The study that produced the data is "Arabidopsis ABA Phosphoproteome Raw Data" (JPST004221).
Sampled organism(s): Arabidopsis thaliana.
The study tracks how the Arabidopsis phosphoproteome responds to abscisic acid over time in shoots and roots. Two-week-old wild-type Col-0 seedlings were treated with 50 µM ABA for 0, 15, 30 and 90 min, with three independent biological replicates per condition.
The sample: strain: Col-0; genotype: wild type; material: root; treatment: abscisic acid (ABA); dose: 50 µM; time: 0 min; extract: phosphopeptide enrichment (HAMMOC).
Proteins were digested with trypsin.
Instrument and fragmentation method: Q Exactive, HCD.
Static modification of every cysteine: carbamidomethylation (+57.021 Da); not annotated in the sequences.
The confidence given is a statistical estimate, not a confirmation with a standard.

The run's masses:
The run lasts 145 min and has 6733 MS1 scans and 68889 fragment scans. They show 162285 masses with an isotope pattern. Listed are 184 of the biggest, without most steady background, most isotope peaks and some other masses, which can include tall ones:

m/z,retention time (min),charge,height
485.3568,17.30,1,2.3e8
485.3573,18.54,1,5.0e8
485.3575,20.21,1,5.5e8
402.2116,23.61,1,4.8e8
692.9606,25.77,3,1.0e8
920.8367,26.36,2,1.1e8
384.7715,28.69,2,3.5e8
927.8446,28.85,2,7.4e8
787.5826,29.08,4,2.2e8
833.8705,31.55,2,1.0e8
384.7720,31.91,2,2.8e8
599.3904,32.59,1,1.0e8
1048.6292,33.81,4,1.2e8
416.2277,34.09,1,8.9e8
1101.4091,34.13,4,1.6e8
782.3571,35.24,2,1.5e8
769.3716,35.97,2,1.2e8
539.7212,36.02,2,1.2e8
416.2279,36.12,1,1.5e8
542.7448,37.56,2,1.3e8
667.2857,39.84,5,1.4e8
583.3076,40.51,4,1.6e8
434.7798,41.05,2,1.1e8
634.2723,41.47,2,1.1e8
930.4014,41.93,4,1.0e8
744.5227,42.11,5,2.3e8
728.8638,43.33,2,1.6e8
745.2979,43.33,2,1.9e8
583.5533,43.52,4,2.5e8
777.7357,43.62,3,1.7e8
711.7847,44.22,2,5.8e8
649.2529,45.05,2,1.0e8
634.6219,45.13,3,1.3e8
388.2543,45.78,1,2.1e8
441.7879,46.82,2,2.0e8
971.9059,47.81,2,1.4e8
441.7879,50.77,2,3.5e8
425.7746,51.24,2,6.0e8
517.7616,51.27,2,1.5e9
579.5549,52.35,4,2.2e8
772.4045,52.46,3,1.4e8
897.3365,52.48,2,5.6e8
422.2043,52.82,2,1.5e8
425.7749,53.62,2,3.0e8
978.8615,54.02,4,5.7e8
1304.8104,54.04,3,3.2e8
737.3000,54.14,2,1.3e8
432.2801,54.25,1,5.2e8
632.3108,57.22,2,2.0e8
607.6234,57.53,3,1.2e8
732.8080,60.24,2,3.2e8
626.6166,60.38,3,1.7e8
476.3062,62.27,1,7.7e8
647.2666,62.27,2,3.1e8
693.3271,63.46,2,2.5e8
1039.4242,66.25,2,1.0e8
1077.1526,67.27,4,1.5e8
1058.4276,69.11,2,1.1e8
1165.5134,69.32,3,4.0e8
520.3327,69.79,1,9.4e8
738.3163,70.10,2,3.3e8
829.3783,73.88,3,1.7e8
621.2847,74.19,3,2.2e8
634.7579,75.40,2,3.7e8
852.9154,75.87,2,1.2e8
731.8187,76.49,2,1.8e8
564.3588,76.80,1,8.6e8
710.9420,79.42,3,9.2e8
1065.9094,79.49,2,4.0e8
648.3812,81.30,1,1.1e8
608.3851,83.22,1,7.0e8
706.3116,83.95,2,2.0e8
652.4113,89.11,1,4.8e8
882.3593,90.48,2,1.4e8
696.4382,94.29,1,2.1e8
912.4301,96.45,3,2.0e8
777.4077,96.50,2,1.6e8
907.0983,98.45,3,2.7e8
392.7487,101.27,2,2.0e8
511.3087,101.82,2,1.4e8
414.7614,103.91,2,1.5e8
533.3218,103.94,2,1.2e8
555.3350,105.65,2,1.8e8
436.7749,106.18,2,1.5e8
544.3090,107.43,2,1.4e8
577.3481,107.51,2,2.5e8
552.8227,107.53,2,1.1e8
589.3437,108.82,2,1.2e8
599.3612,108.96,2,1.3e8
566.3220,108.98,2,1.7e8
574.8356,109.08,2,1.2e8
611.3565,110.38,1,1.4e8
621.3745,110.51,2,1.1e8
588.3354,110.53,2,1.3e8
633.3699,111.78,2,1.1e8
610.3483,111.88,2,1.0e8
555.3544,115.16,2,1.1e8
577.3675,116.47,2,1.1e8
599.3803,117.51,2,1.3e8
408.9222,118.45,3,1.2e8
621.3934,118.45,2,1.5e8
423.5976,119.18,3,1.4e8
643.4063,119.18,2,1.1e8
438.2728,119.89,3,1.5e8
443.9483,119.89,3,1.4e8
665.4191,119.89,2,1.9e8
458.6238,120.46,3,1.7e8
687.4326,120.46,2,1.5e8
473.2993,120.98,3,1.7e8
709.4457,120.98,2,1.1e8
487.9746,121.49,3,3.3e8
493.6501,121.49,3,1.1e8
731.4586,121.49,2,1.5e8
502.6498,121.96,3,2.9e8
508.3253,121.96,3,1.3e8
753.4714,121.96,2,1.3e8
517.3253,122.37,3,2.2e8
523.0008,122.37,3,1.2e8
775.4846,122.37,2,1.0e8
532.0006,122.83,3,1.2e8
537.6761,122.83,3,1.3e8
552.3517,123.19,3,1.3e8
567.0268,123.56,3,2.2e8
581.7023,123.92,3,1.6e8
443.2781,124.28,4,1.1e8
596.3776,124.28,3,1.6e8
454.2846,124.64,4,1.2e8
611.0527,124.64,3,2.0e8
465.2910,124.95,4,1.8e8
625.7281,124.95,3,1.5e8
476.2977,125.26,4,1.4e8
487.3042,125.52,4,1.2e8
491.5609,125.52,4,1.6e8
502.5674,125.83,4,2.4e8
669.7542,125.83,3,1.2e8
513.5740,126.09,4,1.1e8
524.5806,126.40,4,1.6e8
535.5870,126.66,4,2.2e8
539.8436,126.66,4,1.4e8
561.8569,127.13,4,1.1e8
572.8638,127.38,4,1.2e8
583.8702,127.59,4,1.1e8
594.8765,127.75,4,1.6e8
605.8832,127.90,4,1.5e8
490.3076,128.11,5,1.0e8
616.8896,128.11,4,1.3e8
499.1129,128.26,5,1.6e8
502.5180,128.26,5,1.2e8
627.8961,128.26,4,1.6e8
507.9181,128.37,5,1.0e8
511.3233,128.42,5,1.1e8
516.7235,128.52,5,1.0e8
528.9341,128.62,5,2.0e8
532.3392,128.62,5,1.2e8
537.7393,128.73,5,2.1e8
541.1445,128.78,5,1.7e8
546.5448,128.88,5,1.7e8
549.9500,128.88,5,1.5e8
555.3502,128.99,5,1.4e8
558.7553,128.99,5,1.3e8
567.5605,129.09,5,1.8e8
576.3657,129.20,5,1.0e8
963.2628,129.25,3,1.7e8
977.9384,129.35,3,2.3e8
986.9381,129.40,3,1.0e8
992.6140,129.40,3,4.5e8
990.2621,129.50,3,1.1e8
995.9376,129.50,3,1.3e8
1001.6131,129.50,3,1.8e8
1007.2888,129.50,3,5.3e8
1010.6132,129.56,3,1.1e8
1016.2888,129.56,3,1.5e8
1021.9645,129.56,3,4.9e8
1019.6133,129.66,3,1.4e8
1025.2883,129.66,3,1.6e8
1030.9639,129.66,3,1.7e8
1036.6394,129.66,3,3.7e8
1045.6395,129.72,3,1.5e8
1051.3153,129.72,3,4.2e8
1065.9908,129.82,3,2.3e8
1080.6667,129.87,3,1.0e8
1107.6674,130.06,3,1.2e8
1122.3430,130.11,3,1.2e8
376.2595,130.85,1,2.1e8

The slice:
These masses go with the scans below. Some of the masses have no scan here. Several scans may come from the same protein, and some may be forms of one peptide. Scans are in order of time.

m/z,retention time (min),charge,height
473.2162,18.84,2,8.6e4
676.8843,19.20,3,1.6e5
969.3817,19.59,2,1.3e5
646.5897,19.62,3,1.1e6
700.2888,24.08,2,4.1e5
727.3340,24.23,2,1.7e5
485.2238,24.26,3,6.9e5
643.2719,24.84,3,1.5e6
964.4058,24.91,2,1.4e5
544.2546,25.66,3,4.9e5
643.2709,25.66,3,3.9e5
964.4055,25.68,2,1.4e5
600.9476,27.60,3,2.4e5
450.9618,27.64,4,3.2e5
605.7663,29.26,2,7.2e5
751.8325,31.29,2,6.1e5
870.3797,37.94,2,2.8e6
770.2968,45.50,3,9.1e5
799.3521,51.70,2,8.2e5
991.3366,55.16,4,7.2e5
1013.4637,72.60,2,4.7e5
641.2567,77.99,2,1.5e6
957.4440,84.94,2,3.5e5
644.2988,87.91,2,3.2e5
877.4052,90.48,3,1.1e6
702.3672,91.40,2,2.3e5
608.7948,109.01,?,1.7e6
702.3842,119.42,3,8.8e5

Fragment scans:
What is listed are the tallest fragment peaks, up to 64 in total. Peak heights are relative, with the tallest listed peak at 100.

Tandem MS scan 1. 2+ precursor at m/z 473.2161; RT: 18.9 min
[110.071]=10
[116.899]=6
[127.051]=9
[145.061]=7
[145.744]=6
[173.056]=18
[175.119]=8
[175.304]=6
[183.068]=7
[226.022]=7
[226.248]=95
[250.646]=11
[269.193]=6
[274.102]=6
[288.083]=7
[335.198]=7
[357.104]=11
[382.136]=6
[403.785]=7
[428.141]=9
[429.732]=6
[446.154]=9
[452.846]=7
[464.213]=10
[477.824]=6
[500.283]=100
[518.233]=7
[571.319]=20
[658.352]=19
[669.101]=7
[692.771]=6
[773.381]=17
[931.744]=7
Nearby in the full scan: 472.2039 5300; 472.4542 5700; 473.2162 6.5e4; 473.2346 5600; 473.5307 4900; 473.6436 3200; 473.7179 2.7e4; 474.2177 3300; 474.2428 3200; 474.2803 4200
Peak assignments:
y1 +R 175.119
y4 +PVE 500.283
y4^2+ 250.646
y5 +A 571.319
y6 +S 658.352
y7 +D 773.381
b2 +GD 173.056
b3 +D 288.083
b5 +SA 446.154
b4-H2O 357.104
b5-H2O 428.141
a2 145.061
p-H2O^2+ 464.213
int(DSA) 274.102
Possible peptides: {"GDDSAPVER": "99%"}

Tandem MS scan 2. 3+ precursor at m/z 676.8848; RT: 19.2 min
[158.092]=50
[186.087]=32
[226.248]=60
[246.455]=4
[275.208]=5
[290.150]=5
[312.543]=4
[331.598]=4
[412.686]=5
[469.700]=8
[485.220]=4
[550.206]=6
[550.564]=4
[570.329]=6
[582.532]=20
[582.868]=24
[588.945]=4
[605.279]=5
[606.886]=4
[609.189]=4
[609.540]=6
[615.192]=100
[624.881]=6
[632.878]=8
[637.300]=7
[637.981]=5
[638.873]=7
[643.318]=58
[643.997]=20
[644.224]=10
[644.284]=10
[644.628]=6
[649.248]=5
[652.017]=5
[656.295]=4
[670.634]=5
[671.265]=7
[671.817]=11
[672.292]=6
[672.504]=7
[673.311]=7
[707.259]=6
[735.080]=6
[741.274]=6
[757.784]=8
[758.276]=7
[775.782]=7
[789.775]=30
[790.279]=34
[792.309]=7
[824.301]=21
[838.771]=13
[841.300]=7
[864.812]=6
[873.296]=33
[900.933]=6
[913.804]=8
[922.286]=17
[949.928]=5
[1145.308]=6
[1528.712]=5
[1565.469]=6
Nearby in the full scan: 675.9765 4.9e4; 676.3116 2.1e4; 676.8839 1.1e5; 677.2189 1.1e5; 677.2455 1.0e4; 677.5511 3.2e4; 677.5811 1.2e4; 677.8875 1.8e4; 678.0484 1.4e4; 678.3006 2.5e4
Peak assignments:
y4^2+ 290.150
y7^2+ +DED 469.700
y10^2+ +DED 649.248
y14^2+ 922.286
y14^3+ 615.192
y15^3+ +A 638.873
b2 +NA 186.087
y12-H3PO4^2+ 741.274
y14-H3PO4^2+ 873.296
a2 158.092
p-H3PO4^3+ 644.224
Possible peptides: {"NAPS[Phospho]S[Phospho]DDEDDEDRM[Oxidation]EK": "70%"}

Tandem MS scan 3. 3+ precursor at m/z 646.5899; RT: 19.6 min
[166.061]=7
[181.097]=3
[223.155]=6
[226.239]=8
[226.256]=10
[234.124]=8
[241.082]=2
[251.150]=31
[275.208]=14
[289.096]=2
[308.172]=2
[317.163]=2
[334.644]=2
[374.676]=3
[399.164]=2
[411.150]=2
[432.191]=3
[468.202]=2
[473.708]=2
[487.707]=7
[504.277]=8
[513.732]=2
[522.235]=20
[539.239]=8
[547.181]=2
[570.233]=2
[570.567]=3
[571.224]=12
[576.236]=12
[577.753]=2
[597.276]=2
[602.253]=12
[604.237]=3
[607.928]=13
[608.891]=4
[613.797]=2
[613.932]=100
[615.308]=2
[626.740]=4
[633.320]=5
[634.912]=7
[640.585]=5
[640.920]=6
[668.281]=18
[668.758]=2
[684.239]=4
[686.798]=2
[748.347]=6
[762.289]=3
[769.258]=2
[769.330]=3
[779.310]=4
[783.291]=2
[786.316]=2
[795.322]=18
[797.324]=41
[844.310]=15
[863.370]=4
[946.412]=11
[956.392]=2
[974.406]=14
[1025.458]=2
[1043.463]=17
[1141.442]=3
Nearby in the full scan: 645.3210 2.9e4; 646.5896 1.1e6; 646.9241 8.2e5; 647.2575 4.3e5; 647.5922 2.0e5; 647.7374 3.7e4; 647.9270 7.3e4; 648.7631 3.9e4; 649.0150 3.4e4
Peak assignments:
y2 +KK 275.208
y5 +GGD 504.277
y6 +E 633.320
y6^2+ 317.163
y7 +D 748.347
y7^2+ 374.676
y8 +D 863.370
y8^2+ 432.191
y10 +PT[Phospho] 1141.442
y10^2+ 571.224
y15^2+ 844.310
b2 +LH 251.150
b3 +G 308.172
b4 +C 468.202
b5 +A 539.239
b6 +E 668.281
b6^2+ 334.644
b7 +E 797.324
b7^2+ 399.164
y6-H2O 615.308
y9-H3PO4 946.412
y9-H3PO4^2+ 473.708
y10-H3PO4 1043.463
y10-H3PO4^2+ 522.235
y11-H2O^2+ 626.740
y13-H3PO4^2+ 686.798
y15-H3PO4^2+ 795.322
b7-H2O 779.310
b11-H3PO4^2+ 604.237
b12-H3PO4^2+ 668.758
b15-H3PO4^2+ 783.291
a2 223.155
a7 769.330
p-H3PO4^3+ 613.932
p-H2O^3+ 640.585
p-NH3^3+ 640.920
int(GCA) 289.096
Possible peptides: {"LHGCAEEPT[Phospho]DDEGGDKK": "99%"}

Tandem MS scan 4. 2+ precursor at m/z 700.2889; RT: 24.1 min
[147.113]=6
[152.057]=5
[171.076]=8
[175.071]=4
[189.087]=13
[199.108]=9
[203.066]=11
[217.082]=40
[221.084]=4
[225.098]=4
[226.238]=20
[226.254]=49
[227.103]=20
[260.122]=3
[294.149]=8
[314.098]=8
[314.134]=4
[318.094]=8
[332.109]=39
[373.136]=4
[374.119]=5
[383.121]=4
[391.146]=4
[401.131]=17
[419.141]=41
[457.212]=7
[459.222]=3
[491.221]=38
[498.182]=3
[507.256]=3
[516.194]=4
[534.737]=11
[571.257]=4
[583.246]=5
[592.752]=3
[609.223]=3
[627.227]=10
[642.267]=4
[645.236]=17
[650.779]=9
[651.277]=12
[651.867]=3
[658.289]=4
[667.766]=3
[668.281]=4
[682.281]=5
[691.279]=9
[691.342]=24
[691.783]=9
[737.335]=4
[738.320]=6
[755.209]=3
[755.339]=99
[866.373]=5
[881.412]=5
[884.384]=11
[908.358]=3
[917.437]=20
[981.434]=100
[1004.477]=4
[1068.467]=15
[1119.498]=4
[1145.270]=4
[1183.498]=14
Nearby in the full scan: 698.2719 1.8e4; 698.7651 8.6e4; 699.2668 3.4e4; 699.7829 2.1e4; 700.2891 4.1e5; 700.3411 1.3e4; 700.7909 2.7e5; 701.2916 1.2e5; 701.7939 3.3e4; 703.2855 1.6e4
Peak assignments:
y1 +K 147.113
y2 +M[Oxidation] 294.149
y3 +Y 457.212
y4 +N 571.257
y5 +S 658.289
y6 +P 755.339
y7 +E 884.384
y8 +P 981.434
y8^2+ 491.221
y9 +S 1068.467
y9^2+ 534.737
y10 +D 1183.498
b2 +TD 217.082
b3 +D 332.109
b4 +S 419.141
b5 +P 516.194
b6 +E 645.236
y4-CH4SO 507.256
y6-CH4SO 691.342
y6-H2O 737.335
y6-NH3 738.320
y7-H2O 866.373
y8-CH4SO 917.437
y8-CH4SO^2+ 459.222
y10-CH4SO 1119.498
y10-H2O^2+ 583.246
b3-H2O 314.098
b4-H2O 401.131
b5-H2O 498.182
b6-H2O 627.227
a2 189.087
a4 391.146
p-H2O^2+ 691.279
int(DS-CO) 175.071
int(PE-CO) 199.108
int(DS) 203.066
int(PE) 227.103
int(SPE) 314.134
int(DDS) 318.094
p-H2O^2+ M+1 691.783
Possible peptides: {"TDDSPEPSNYM[Oxidation]K": "99%"}

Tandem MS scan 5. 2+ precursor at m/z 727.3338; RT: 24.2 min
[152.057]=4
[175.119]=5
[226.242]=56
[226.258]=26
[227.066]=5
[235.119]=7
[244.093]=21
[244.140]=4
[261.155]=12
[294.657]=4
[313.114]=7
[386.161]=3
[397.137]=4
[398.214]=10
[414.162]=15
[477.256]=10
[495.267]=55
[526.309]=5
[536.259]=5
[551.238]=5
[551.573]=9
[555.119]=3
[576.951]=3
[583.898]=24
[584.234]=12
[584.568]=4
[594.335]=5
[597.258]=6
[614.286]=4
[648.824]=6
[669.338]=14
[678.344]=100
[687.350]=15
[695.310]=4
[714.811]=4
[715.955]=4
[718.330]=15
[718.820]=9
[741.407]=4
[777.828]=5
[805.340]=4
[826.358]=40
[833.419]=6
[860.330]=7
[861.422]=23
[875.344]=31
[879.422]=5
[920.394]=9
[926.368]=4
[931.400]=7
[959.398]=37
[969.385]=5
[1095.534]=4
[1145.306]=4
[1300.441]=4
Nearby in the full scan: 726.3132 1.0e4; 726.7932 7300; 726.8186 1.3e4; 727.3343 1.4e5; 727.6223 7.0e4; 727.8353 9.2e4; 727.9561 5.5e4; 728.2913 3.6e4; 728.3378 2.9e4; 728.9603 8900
Peak assignments:
y3 +GGK 261.155
y4 +H 398.214
y5 +P 495.267
y6 +V 594.335
y7 +F 741.407
b2 +SR 244.140
b7 860.330
b8 +V 959.398
b10^2+ +PH 597.258
b8-H3PO4 861.422
b10-H3PO4 1095.534
a8 931.400
p-H3PO4^2+ 678.344
p-H2O^2+ 718.330
p-NH3^2+ 718.820
int(PH) 235.119
Possible peptides: {"SRS[Phospho]TSNFVPHGGK": "45%", "SRSTS[Phospho]NFVPHGGK": "30%", "SRST[Phospho]SNFVPHGGK": "15%", "S[Phospho]RSTSNFVPHGGK": "5%"}

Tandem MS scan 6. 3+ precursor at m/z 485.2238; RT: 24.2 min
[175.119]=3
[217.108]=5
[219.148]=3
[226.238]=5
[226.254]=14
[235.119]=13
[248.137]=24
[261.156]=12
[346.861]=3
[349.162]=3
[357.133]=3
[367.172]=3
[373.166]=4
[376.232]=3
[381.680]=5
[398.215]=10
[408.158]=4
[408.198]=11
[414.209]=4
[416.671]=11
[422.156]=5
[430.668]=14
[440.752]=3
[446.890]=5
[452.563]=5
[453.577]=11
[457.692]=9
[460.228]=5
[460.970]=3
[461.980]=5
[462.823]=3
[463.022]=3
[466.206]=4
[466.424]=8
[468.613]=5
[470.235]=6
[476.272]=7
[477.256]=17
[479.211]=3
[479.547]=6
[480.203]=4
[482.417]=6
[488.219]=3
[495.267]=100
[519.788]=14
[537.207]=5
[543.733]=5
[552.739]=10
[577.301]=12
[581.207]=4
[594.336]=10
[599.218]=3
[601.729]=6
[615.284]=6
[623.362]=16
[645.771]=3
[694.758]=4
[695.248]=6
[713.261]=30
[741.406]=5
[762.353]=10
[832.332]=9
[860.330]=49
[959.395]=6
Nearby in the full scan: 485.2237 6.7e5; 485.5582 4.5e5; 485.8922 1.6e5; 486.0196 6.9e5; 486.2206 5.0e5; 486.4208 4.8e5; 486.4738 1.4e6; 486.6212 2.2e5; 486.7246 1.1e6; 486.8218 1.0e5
Peak assignments:
y3 +GGK 261.156
y4 +H 398.215
y5 +P 495.267
y5^2+ 248.137
y6 +V 594.336
y7 +F 741.406
b5 599.218
b6 +N 713.261
b6^2+ 357.133
b7 +F 860.330
b7^2+ 430.668
b8 +V 959.395
b8^2+ 480.203
b4-H3PO4 414.209
b5-H2O 581.207
b6-H3PO4 615.284
b6-H2O 695.248
b7-H3PO4 762.353
b7-H3PO4^2+ 381.680
b7-NH3^2+ 422.156
b12-NH3^2+ 645.771
a7 832.332
p-H3PO4^3+ 452.563
p-NH3^3+ 479.547
int(PH) 235.119
int(PHGG) 349.162
Possible peptides: {"SRS[Phospho]TSNFVPHGGK": "50%", "S[Phospho]RSTSNFVPHGGK": "30%", "SRST[Phospho]SNFVPHGGK": "10%"}

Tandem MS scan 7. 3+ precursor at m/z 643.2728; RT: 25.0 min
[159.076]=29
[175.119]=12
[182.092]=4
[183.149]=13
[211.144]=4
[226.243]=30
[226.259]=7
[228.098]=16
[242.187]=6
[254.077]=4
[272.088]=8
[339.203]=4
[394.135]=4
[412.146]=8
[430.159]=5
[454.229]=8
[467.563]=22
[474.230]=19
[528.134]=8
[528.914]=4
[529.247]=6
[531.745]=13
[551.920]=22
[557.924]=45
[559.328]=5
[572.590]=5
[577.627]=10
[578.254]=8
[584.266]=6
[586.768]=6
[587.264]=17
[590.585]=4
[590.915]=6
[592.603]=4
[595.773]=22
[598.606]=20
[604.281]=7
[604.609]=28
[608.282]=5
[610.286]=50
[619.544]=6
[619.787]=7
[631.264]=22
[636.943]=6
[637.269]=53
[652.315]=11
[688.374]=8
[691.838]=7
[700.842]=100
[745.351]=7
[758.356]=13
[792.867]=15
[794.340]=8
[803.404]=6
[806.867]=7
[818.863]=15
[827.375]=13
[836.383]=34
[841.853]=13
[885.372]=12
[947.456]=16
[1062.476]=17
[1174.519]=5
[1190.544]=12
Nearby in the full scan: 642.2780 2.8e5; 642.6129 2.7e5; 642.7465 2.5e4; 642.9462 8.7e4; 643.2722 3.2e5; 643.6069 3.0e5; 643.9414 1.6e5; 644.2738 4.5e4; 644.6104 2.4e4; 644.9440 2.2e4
Peak assignments:
y1 +R 175.119
y4 +QQK 559.328
y5 +E 688.374
y6 +D 803.404
y8 +GS 947.456
y8^2+ 474.230
y9 +D 1062.476
y9^2+ 531.745
y10 +Q 1190.544
y10^2+ 595.773
y11^2+ +I 652.315
y12^2+ +P 700.842
y13^2+ +D 758.356
y14^2+ +S[Phospho] 841.853
y15^2+ +S 885.372
y15^3+ 590.585
b2 +GT 159.076
b5 +SS[Phospho]D 528.134
y10-H2O^2+ 586.768
y10-NH3^2+ 587.264
y12-H2O^2+ 691.838
y14-H3PO4^2+ 792.867
y15-H3PO4^2+ 836.383
b3-H2O 228.098
b5-H3PO4 430.159
p-H2O^3+ 637.269
int(PI-CO) 183.149
int(PI) 211.144
int(PIQ) 339.203
int(DPIQ) 454.229
y15^3+ M+1 590.915
Possible peptides: {"GTSS[Phospho]DPIQDGSDEQQKR": "95%"}

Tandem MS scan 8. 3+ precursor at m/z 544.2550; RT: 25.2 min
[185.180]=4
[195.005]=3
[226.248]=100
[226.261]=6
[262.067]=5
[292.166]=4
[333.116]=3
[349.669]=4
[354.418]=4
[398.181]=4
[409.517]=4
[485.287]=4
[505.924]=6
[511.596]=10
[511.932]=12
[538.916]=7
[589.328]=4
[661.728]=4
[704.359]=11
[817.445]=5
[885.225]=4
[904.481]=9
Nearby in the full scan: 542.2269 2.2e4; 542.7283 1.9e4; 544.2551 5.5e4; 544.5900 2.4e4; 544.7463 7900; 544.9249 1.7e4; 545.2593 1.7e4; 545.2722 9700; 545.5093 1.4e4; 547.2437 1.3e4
Peak assignments:
y5 589.328
y6 +D 704.359
y7 +L 817.445
y8 +S 904.481
p-H3PO4^3+ 511.596
p-H3PO4^3+ M+1 511.932
Possible peptides: {"KCSS[Phospho]AISLDGEQKK": "45%", "KCS[Phospho]SAISLDGEQKK": "40%", "KCSSAIS[Phospho]LDGEQKK": "10%"}

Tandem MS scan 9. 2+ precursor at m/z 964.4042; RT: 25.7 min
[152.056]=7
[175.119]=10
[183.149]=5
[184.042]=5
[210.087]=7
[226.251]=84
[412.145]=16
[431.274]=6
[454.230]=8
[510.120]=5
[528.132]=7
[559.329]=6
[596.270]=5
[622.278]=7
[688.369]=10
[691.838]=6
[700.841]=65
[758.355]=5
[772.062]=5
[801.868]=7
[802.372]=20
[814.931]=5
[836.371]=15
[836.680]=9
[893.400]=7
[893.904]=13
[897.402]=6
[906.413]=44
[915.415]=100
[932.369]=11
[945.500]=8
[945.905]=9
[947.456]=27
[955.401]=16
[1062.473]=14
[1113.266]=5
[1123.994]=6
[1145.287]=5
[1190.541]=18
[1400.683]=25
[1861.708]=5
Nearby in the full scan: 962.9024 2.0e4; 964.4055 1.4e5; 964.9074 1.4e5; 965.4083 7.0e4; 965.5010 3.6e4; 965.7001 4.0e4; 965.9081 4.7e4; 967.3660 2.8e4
The same neutral mass as scan 7, in a different charge state. A modification may sit on another residue here, which would move the fragments between the two sites. Recurring here: that scan's y1, y4, y5, y8, y9, y10, y12^2+ and y13^2+.
Peak assignments:
y1 +R 175.119
y3 +QK 431.274
y4 +Q 559.329
y5 +E 688.369
y8 +GSD 947.456
y9 +D 1062.473
y10 +Q 1190.541
y12 +PI 1400.683
y12^2+ 700.841
y13^2+ +D 758.355
y14^2+ +S 801.868
b5 528.132
y12-H2O^2+ 691.838
y15-H3PO4^2+ 836.371
b5-H2O 510.120
p-H3PO4^2+ 915.415
p-H2O^2+ 955.401
int(DPIQ) 454.230
Possible peptides: {"GTS[Phospho]SDPIQDGSDEQQKR": "85%", "GT[Phospho]SSDPIQDGSDEQQKR": "10%"}

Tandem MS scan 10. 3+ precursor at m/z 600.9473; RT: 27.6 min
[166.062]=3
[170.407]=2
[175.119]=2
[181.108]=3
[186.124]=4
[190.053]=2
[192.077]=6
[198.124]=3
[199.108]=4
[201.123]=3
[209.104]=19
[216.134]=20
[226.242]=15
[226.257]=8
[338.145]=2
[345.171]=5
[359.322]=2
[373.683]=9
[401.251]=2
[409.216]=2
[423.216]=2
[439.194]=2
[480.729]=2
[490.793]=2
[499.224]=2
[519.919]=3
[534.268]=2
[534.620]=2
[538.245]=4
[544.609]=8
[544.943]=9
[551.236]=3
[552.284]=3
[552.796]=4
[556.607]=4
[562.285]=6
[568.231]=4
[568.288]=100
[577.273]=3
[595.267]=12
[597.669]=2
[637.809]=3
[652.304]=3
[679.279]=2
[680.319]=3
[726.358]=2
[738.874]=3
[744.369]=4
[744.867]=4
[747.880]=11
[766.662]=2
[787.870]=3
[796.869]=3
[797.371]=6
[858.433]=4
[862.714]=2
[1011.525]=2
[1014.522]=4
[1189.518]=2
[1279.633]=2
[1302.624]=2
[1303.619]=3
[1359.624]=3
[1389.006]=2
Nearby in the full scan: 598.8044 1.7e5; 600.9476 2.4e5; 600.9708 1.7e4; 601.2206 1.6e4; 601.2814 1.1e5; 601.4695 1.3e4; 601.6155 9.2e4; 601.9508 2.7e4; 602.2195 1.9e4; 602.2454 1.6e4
Peak assignments:
y4 499.224
y6 +NI 726.358
y14^2+ 796.869
b2 +AH 209.104
b3 +E 338.145
b4 +T 439.194
b5 +L 552.284
b6^2+ +H 345.171
b7^2+ +G 373.683
b8^2+ +V 423.216
b9^2+ +D 480.729
b10^2+ +D 538.245
b11 +N 1189.518
b11^2+ 595.267
b12 +I 1302.624
b13 +G 1359.624
b13^2+ 680.319
b14^2+ +K 744.369
y2-H3PO4 216.134
y4-H3PO4 401.251
y8-H3PO4 858.433
y10-H3PO4 1014.522
y14-H3PO4^2+ 747.880
y14-H2O^2+ 787.870
b5-H2O 534.268
a2 181.108
p-H3PO4^3+ 568.288
int(GK) 186.124
int(TLHG) 409.216
b14^2+ M+1 744.867
y14^2+ M+1 797.371
b12 M+1 1303.619
Possible peptides: {"AHETLHGVDDNIGKS[Phospho]K": "99%"}

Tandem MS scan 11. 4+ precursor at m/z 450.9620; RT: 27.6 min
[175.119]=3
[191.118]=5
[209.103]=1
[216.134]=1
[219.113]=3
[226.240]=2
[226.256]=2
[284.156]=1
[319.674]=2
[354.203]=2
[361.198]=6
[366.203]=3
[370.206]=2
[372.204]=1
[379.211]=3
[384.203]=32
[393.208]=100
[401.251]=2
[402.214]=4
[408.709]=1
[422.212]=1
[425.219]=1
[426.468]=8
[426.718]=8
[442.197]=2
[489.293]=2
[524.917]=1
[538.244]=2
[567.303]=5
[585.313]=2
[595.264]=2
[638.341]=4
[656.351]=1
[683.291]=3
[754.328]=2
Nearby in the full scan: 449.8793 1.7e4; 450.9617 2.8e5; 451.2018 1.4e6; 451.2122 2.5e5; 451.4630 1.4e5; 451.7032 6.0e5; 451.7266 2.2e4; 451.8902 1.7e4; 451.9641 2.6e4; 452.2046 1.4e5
The same neutral mass as scan 10, at another charge and at about the same time. Recurring here: scan 10's b2, b10^2+ and b11^2+.
Peak assignments:
b2 +AH 209.103
b10^2+ 538.244
b11^2+ +N 595.264
y2-H3PO4 216.134
y4-H3PO4 401.251
y7-H3PO4^2+ 372.204
p-H3PO4^4+ 426.468
p-H3PO4^4+ M+1 426.718
Possible peptides: {"AHETLHGVDDNIGKS[Phospho]K": "90%"}

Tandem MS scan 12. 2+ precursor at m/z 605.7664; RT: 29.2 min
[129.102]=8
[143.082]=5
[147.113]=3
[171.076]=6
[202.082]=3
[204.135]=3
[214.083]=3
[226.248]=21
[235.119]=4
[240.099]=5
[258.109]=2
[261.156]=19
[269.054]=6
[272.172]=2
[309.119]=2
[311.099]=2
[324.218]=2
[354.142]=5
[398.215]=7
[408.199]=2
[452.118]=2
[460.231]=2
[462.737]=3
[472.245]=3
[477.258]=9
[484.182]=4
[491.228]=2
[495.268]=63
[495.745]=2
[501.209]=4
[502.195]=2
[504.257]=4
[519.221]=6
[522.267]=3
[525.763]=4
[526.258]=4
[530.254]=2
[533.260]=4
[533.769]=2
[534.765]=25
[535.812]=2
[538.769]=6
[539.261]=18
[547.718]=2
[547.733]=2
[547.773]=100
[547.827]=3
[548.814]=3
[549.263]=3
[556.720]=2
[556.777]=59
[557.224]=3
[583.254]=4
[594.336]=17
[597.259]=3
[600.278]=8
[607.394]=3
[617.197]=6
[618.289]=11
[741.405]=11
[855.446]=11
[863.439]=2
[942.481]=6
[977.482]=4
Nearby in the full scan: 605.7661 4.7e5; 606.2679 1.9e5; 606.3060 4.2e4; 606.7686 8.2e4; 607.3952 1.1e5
Peak assignments:
y1 +K 147.113
y2 +G 204.135
y3 +G 261.156
y4 +H 398.215
y5 +P 495.268
y6 +V 594.336
y7 +F 741.405
y8 +N 855.446
y9 +S 942.481
y10^2+ +T 522.267
b2 +S[Phospho]T 269.054
b5 +SNF 617.197
y1-H2O 129.102
y9-H2O^2+ 462.737
b2-H3PO4 171.076
b3-H3PO4 258.109
b4-H2O 452.118
b5-H3PO4 519.221
b6-H3PO4 618.289
p-H3PO4^2+ 556.777
p-NH3^2+ 597.259
int(SN) 202.082
int(PH) 235.119
Possible peptides: {"S[Phospho]TSNFVPHGGK": "90%", "ST[Phospho]SNFVPHGGK": "10%"}

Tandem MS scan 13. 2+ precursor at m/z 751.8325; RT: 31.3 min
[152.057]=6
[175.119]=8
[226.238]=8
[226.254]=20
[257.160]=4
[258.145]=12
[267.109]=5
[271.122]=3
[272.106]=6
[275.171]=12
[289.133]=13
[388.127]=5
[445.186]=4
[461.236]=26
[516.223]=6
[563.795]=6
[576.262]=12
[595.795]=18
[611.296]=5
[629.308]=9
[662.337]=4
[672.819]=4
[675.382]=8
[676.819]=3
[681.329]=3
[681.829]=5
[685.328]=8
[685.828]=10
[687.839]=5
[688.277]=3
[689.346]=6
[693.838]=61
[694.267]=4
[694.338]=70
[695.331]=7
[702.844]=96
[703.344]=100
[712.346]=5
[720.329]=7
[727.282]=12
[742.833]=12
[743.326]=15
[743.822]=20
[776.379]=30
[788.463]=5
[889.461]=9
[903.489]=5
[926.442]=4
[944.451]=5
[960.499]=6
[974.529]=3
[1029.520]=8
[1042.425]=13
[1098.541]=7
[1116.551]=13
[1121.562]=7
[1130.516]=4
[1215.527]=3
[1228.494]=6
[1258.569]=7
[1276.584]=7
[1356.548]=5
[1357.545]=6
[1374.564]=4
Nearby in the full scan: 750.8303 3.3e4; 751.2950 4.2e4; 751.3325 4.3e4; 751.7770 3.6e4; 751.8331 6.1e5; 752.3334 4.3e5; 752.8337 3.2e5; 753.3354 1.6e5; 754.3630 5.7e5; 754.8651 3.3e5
Peak assignments:
y2 +QK 275.171
y4 +GE 461.236
y5 +D 576.262
y6 +L 689.346
y7 +S 776.379
y8 +I 889.461
y9 +A 960.499
y12 +CSS[Phospho] 1374.564
b2 +KC 289.133
b6 727.282
b9 +SLD 1042.425
b11 +GE 1228.494
b12 +Q 1356.548
y2-H2O 257.160
y2-NH3 258.145
y10-H3PO4 1029.520
y11-H3PO4 1116.551
y12-H3PO4 1276.584
y12-NH3 1357.545
b2-H2O 271.122
b2-NH3 272.106
b4-H3PO4 445.186
b5-H3PO4 516.223
b6-H3PO4 629.308
b9-H3PO4 944.451
b11-H3PO4 1130.516
b12-H3PO4 1258.569
p-H3PO4^2+ 702.844
p-H2O^2+ 742.833
p-H3PO4^2+ M+1 703.344
Possible peptides: {"KCSS[Phospho]AISLDGEQK": "90%", "KCS[Phospho]SAISLDGEQK": "10%"}

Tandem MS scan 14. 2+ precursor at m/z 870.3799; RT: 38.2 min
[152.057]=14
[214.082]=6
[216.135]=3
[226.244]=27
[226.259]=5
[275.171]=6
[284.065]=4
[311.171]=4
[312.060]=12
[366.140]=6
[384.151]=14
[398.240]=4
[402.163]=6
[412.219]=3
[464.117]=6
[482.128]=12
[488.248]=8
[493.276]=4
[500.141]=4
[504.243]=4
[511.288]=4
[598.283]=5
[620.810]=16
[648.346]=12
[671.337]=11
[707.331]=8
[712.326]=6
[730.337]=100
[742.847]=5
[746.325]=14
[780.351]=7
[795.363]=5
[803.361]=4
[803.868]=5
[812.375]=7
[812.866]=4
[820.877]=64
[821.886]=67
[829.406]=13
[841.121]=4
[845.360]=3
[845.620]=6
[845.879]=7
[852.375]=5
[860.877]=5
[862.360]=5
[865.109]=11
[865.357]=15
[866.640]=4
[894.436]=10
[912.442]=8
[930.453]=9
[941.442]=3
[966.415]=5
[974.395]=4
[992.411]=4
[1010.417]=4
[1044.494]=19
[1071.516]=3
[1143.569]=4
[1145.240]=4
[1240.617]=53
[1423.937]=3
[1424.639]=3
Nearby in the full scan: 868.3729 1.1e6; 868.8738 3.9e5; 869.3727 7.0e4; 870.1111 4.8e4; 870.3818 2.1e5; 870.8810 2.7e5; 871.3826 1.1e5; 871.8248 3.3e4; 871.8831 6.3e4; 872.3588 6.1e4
Peak assignments:
y3 +GAK 275.171
y5 +ND 504.243
y7 +PE 730.337
y8 +V 829.406
y9 +T 930.453
y10 +N 1044.494
y11 +V 1143.569
y12 +P 1240.617
y12^2+ 620.810
y13^2+ +T 671.337
b3 +SGS[Phospho] 312.060
b5 +ST 500.141
b10 1010.417
y8-NH3 812.375
b3-H3PO4 214.082
b5-H3PO4 402.163
b5-H2O 482.128
b7-H3PO4 598.283
b8-H3PO4 712.326
b10-H3PO4 912.442
b10-H2O 992.411
b15-H3PO4 1424.639
a3 284.065
int(PVN) 311.171
int(TPVN) 412.219
int(PVNTV) 511.288
Possible peptides: {"SGS[Phospho]STPVNTVPENDGAK": "60%", "S[Phospho]GSSTPVNTVPENDGAK": "35%"}

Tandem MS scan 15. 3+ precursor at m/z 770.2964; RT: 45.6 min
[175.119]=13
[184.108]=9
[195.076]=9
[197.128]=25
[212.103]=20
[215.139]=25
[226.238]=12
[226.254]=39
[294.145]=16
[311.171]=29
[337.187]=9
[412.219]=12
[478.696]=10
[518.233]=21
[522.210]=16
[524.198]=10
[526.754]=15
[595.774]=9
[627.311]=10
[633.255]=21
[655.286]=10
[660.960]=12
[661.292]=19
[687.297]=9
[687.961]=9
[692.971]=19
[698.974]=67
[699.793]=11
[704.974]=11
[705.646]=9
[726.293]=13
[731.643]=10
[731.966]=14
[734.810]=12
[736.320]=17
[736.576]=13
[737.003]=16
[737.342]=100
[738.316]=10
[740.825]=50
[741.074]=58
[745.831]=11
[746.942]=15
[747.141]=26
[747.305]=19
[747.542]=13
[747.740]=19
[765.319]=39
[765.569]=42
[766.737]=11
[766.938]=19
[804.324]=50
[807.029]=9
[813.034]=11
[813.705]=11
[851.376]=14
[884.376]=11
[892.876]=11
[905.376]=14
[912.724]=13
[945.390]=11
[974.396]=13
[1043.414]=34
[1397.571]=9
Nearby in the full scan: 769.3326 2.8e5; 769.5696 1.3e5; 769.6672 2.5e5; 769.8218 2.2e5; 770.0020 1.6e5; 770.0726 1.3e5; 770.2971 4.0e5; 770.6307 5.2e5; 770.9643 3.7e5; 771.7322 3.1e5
Peak assignments:
y1 +R 175.119
y4 +NND 518.233
y5 +D 633.255
y6 +N 747.305
y7 +G 804.324
y8 +T 905.376
b2 +NP 212.103
b3 +V 311.171
b4 +T 412.219
b6 +NT 627.311
y9-H3PO4 974.396
b2-NH3 195.076
b3-NH3 294.145
a2 184.108
Possible peptides: {"NPVTNTAGLS[Phospho]DSS[Phospho]TGNDNNDR": "60%", "NPVTNTAGLSDS[Phospho]S[Phospho]TGNDNNDR": "20%", "NPVTNTAGLS[Phospho]DS[Phospho]STGNDNNDR": "15%"}

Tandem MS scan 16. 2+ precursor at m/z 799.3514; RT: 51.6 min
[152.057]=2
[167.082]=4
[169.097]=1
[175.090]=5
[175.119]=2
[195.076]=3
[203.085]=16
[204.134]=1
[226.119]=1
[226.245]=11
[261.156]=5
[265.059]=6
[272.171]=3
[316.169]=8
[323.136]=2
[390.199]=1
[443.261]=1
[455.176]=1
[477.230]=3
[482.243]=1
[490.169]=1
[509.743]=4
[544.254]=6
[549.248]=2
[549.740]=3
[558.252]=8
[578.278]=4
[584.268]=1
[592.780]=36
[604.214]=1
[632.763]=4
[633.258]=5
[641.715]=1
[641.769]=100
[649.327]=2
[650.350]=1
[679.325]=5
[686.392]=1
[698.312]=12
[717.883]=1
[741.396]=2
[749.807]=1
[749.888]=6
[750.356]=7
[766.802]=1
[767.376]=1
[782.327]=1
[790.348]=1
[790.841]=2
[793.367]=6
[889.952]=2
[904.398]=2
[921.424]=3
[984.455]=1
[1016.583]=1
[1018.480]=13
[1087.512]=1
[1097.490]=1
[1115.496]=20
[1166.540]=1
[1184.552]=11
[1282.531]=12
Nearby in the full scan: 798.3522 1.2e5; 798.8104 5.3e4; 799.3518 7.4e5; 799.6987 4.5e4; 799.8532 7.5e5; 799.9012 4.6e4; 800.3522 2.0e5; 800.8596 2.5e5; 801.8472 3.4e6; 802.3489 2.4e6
Peak assignments: nothing assigned
Possible peptides: unidentified

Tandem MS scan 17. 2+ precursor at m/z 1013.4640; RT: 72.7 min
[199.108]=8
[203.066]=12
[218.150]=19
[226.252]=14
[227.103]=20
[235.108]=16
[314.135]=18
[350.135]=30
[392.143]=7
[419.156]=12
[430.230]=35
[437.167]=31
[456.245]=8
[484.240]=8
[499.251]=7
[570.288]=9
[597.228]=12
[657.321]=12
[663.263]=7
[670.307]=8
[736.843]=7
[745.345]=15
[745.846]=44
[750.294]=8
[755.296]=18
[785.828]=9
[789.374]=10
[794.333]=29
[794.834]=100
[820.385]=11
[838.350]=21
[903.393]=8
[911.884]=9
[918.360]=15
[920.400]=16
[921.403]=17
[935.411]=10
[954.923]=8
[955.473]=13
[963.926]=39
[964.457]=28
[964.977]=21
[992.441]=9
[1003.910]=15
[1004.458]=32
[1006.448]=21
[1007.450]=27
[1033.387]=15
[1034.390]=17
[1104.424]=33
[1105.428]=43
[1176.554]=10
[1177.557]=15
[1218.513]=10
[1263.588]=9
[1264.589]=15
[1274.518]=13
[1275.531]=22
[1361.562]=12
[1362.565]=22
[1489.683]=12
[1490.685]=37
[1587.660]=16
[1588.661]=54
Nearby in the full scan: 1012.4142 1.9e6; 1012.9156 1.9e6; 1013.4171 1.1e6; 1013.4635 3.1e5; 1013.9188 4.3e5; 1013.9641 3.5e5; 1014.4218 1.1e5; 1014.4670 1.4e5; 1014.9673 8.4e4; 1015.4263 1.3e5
Peak assignments:
y13^2+ 785.828
b4 456.245
y13-H3PO4^2+ 736.843
p-H3PO4^2+ 964.457
p-H2O^2+ 1004.458
Possible peptides: {"ENLVES[Phospho]PLHVSYSENTK": "20%", "ENLVESPLHVS[Phospho]YSENTK": "20%", "ENLVESPLHVSYSENT[Phospho]K": "5%", "ENLVESPLHVSYS[Phospho]ENTK": "5%"}

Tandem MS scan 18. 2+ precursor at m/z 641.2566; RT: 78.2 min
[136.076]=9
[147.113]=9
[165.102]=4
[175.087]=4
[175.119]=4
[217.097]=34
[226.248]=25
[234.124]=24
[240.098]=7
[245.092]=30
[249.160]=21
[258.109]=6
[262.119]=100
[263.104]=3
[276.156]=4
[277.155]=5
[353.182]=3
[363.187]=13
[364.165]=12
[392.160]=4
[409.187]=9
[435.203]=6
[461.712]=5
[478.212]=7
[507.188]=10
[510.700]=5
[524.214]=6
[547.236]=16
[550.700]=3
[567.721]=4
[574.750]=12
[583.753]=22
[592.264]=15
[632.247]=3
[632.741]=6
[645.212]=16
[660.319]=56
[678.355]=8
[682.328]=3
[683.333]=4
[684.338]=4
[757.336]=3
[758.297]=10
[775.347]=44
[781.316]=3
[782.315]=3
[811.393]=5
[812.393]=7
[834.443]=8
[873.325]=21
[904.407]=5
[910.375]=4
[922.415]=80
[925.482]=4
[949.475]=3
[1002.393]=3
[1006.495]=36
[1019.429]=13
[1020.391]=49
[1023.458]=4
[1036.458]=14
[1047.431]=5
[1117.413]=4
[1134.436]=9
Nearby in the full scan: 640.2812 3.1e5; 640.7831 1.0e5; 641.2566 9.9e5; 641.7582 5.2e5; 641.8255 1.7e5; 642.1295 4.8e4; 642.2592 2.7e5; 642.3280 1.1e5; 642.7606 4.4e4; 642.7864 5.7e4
Peak assignments:
y1 +K 147.113
y2 +E 276.156
y3 +S 363.187
y4 +D 478.212
y5 +S[Phospho] 645.212
y6 +L 758.297
y7 +D 873.325
y8 +F 1020.391
y8^2+ 510.700
y9 +N 1134.436
y9^2+ 567.721
b2 +FN 262.119
b3 +F 409.187
b4 +D 524.214
y5-H3PO4 547.236
y6-H3PO4 660.319
y7-H3PO4 775.347
y8-H3PO4 922.415
y8-H3PO4^2+ 461.712
y9-H3PO4 1036.458
y9-NH3 1117.413
b2-NH3 245.092
b3-NH3 392.160
b4-NH3 507.188
a2 234.124
p-H3PO4^2+ 592.264
p-H2O^2+ 632.247
p-NH3^2+ 632.741
int(FD) 263.104
Possible peptides: {"FNFDLS[Phospho]DSEK": "99%"}

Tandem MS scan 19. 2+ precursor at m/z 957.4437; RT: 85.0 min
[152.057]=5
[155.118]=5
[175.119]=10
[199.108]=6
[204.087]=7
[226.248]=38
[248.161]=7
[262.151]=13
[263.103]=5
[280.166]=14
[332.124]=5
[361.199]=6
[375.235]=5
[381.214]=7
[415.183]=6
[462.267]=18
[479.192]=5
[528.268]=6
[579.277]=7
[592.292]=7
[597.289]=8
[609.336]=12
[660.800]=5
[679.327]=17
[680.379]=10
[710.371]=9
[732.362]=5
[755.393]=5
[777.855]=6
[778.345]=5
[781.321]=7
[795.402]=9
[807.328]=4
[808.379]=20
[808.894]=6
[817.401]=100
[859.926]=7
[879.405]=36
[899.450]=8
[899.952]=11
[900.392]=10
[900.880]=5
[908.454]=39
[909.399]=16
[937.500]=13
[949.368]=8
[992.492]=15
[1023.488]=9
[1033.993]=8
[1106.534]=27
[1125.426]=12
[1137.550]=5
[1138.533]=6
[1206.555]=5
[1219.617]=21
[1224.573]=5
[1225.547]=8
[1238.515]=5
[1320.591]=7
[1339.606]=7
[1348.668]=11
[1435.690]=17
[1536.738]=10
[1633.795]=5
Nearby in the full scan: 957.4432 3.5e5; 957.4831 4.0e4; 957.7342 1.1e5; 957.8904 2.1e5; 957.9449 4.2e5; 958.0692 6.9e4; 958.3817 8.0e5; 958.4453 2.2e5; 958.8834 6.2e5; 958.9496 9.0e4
Peak assignments:
y2 +TK 248.161
y6 592.292
y7 +S 679.327
y8 +E 808.379
y9 +A 879.405
y10 +L 992.492
y12 +LN 1219.617
y13 +E 1348.668
y14 +S 1435.690
y15 +T 1536.738
y16 +P 1633.795
y16^2+ 817.401
b4 479.192
y16-NH3^2+ 808.894
b3-H3PO4 280.166
b4-H3PO4 381.214
b6-H3PO4 597.289
b7-H3PO4 710.371
b9-H3PO4 937.500
p-H3PO4^2+ 908.454
int(PT) 199.108
int(PTSE) 415.183
int(PTSEL) 528.268
Possible peptides: {"S[Phospho]LPTSELNLAESSDAATK": "99%"}

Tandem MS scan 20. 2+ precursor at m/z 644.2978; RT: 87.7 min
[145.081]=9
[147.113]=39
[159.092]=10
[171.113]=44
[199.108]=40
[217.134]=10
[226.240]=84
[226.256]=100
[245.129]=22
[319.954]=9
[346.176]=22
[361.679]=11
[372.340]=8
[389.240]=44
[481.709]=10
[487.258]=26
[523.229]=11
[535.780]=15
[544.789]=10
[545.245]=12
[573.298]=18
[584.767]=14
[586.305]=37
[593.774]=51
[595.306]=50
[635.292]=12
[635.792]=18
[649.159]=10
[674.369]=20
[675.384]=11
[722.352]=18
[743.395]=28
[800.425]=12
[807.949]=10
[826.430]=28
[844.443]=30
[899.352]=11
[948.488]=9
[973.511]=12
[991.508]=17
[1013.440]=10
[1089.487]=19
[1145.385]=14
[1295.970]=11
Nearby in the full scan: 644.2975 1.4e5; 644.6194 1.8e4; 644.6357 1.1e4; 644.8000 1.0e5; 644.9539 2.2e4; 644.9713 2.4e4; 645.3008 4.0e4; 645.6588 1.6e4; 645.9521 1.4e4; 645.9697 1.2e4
Peak assignments:
y1 +K 147.113
y3 +LE 389.240
y6 +GLD 674.369
y9 +FTS[Phospho] 1089.487
y9^2+ 545.245
y10^2+ +P 593.774
b2 +TP 199.108
b3 +F 346.176
b8 899.352
y7-H3PO4 743.395
y8-H3PO4 844.443
y9-H3PO4 991.508
y10-H3PO4^2+ 544.789
y10-H2O^2+ 584.767
a2 171.113
p-H3PO4^2+ 595.306
p-H2O^2+ 635.292
int(PF-CO) 217.134
int(PF) 245.129
p-H2O^2+ M+1 635.792
Possible peptides: {"TPFTS[Phospho]GLDLEK": "90%", "TPFT[Phospho]SGLDLEK": "10%"}

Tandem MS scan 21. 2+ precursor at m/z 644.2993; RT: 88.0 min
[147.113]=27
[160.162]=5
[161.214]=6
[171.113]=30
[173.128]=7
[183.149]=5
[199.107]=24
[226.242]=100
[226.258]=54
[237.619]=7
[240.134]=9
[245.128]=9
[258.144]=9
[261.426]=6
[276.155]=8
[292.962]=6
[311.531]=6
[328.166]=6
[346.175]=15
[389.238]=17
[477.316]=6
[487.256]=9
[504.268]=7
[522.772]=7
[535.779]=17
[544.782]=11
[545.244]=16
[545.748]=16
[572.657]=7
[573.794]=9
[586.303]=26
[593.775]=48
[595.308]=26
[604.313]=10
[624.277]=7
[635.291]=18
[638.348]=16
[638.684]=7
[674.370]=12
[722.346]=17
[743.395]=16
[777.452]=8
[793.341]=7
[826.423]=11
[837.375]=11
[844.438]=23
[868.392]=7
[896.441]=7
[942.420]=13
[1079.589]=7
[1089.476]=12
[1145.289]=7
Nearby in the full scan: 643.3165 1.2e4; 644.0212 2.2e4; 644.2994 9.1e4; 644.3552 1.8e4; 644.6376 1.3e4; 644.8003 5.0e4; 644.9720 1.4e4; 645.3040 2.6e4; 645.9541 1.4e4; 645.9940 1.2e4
The same precursor as scan 20 and at about the same time. Shared peaks include that scan's b2, b3, y1, y3, y6, y9, y9^2+ and y10^2+.
Peak assignments:
y1 +K 147.113
y2 +E 276.155
y3 +L 389.238
y4 +D 504.268
y6 +GL 674.370
y8 +TS[Phospho] 942.420
y9 +F 1089.476
y9^2+ 545.244
y10^2+ +P 593.775
b2 +TP 199.107
b3 +F 346.175
y2-H2O 258.144
y7-H3PO4 743.395
y8-H3PO4 844.438
y10-H3PO4^2+ 544.782
b3-H2O 328.166
a2 171.113
p-H3PO4^2+ 595.308
p-H2O^2+ 635.291
int(PF) 245.128
y9^2+ M+1 545.748
Possible peptides: {"TPFTS[Phospho]GLDLEK": "90%", "TPFT[Phospho]SGLDLEK": "10%"}

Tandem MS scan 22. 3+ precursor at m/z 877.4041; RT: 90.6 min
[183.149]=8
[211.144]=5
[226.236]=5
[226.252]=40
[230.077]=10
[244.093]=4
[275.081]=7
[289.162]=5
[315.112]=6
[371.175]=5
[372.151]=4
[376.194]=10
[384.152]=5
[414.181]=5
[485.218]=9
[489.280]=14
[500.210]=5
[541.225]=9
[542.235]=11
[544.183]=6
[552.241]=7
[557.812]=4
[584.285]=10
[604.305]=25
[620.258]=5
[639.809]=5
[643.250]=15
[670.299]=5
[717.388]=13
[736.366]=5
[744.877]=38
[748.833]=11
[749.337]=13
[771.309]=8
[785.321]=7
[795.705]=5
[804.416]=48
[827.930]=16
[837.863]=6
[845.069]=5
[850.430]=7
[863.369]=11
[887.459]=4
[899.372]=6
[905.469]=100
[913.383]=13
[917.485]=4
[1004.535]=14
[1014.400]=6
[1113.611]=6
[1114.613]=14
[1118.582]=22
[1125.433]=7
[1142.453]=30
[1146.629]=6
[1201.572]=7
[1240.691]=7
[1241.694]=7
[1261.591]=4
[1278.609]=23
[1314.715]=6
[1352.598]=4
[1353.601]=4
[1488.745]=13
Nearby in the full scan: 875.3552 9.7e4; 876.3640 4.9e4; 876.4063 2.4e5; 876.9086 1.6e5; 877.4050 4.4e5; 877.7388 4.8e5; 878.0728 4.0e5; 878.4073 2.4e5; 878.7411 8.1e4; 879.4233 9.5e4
Peak assignments:
y2 +NR 289.162
y3 +S 376.194
y4 +L 489.280
y5 +D 604.305
y6 +L 717.388
y7 +S 804.416
y8 +T 905.469
y9 +V 1004.535
y10 +N 1118.582
y11 +C 1278.609
y11^2+ 639.809
y13 +PL 1488.745
y13^2+ 744.877
b2 +DN 230.077
b4 +PG 384.152
b5 +C 544.183
b6 +V 643.250
b7 +Q 771.309
b8 +Q 899.372
b9 +D 1014.400
b10 +Q 1142.453
b12 +PL 1352.598
y8-H2O 887.459
y11-NH3 1261.591
y13-NH3^2+ 736.366
b10-NH3 1125.433
int(PL-CO) 183.149
int(PL) 211.144
int(QD) 244.093
int(CN) 275.081
int(PGC) 315.112
int(PLC) 371.175
int(QQD) 372.151
int(PGCV) 414.181
int(PLCN) 485.218
int(QQDQ) 500.210
int(PGCVQ) 542.235
int(PLCNV) 584.285
int(PGCVQQ) 670.299
b12 M+1 1353.601
Possible peptides: {"DNPGCVQQDQPLCNVTSLDLSNR": "99%"}

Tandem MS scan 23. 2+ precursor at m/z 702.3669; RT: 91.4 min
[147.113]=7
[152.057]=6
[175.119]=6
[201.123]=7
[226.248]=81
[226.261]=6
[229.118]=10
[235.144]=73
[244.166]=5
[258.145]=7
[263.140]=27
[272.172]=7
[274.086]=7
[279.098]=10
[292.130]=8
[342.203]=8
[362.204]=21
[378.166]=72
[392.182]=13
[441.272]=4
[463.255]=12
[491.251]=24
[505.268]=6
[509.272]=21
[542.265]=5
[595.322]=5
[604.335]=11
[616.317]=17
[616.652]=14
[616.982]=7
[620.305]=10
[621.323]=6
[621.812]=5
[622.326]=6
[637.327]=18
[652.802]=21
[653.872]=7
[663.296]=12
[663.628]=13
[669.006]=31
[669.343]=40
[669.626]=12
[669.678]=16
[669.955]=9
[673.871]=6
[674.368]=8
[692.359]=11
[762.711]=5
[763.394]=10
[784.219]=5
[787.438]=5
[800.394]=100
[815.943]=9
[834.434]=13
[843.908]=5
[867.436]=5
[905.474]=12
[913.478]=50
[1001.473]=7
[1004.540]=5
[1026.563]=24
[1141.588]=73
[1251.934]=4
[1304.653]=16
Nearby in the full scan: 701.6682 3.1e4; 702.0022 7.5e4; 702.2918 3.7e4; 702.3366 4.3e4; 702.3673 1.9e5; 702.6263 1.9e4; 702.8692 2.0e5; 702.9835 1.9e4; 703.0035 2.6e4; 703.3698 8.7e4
Peak assignments:
y1 +K 147.113
y3 +SQ 362.204
y4 +F 509.272
y5 +Q 637.327
y6 +Y 800.394
y7 +I 913.478
y8 +L 1026.563
y9 +D 1141.588
y10 +Y 1304.653
b2 +VY 263.140
b3 +D 378.166
b4 +L 491.251
b5 +I 604.335
y2-NH3 258.145
y5-NH3 620.305
y8-NH3^2+ 505.268
a2 235.144
a4 463.255
int(DL-CO) 201.123
int(DL) 229.118
int(YD) 279.098
int(YQ) 292.130
int(DLI) 342.203
int(YDL) 392.182
Possible peptides: {"VYDLIYQFSQK": "99%"}

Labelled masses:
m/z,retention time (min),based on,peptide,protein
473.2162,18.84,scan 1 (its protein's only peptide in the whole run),GDDSAPVER,CP29A (rests on one peptide)
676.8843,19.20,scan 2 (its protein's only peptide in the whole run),NAPS[Phospho]S[Phospho]DDEDDEDRM[Oxidation]EK (uncertain),"NOC2, if the peptide is right (rests on one peptide)"
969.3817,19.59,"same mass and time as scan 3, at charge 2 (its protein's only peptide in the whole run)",LHGCAEEPT[Phospho]DDEGGDKK,F24K9.12 (rests on one peptide)
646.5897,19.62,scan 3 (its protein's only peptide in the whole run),LHGCAEEPT[Phospho]DDEGGDKK,F24K9.12 (rests on one peptide)
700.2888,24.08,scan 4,TDDSPEPSNYM[Oxidation]K,MLP329
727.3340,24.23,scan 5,SRS[Phospho]TSNFVPHGGK (site uncertain),RH30
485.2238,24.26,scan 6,SRS[Phospho]TSNFVPHGGK (site uncertain),RH30
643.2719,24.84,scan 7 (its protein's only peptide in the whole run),GTSS[Phospho]DPIQDGSDEQQKR,LWD1 (rests on one peptide)
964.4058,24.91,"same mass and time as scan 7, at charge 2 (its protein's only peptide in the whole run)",GTSS[Phospho]DPIQDGSDEQQKR,LWD1 (rests on one peptide)
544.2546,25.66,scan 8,KCSS[Phospho]AISLDGEQKK (site uncertain),VTI11
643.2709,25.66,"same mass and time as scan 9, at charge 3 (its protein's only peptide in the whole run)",GTS[Phospho]SDPIQDGSDEQQKR (site uncertain),LWD1 (rests on one peptide)
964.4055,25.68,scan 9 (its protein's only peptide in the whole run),GTS[Phospho]SDPIQDGSDEQQKR (site uncertain),LWD1 (rests on one peptide)
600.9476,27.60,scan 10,AHETLHGVDDNIGKS[Phospho]K,VTI11
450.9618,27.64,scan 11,AHETLHGVDDNIGKS[Phospho]K,VTI11
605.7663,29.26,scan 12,S[Phospho]TSNFVPHGGK (site uncertain),RH30
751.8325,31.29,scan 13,KCSS[Phospho]AISLDGEQK (site uncertain),VTI11
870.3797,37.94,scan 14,SGS[Phospho]STPVNTVPENDGAK (site uncertain),CLB
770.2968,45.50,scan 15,NPVTNTAGLS[Phospho]DSS[Phospho]TGNDNNDR (site uncertain),NOT1
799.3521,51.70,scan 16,unlabelled,-
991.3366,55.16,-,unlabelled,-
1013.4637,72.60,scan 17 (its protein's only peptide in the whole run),ENLVES[Phospho]PLHVSYSENTK (only a guess),"GFS12, if the peptide is right (rests on one peptide)"
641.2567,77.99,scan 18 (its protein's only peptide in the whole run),FNFDLS[Phospho]DSEK,ATX4 (rests on one peptide)
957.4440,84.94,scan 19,S[Phospho]LPTSELNLAESSDAATK,NOT1
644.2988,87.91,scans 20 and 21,TPFTS[Phospho]GLDLEK (site uncertain),LPD1 (or a close relative)
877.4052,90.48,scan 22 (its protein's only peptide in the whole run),DNPGCVQQDQPLCNVTSLDLSNR,T5M16.14 (rests on one peptide)
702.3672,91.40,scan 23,VYDLIYQFSQK,MLP329
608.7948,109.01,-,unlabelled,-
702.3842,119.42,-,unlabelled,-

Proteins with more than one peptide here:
- Scans 4 and 23: 2 peptides of MLP-like protein 329 (MLP329, Q9ZVF2). These scans cover residues 97-107 and 124-135 of its 151 residues.
- Scans 5, 6 and 12: 2 peptides of DEAD-box ATP-dependent RNA helicase 30 (RH30, Q8W4R3). These scans cover residues 576-588 of its 591 residues.
- Scans 8, 10, 11 and 13: 3 peptides of Vesicle transport v-SNARE 11 (VTI11, Q9SEL6). These scans cover residues 22-35 and 168-183 of its 221 residues.
- Scans 15 and 19: 2 peptides of Transcription regulator (NOT1, F4HVV6). These scans cover residues 1618-1635 and 1854-1874 of its 2431 residues.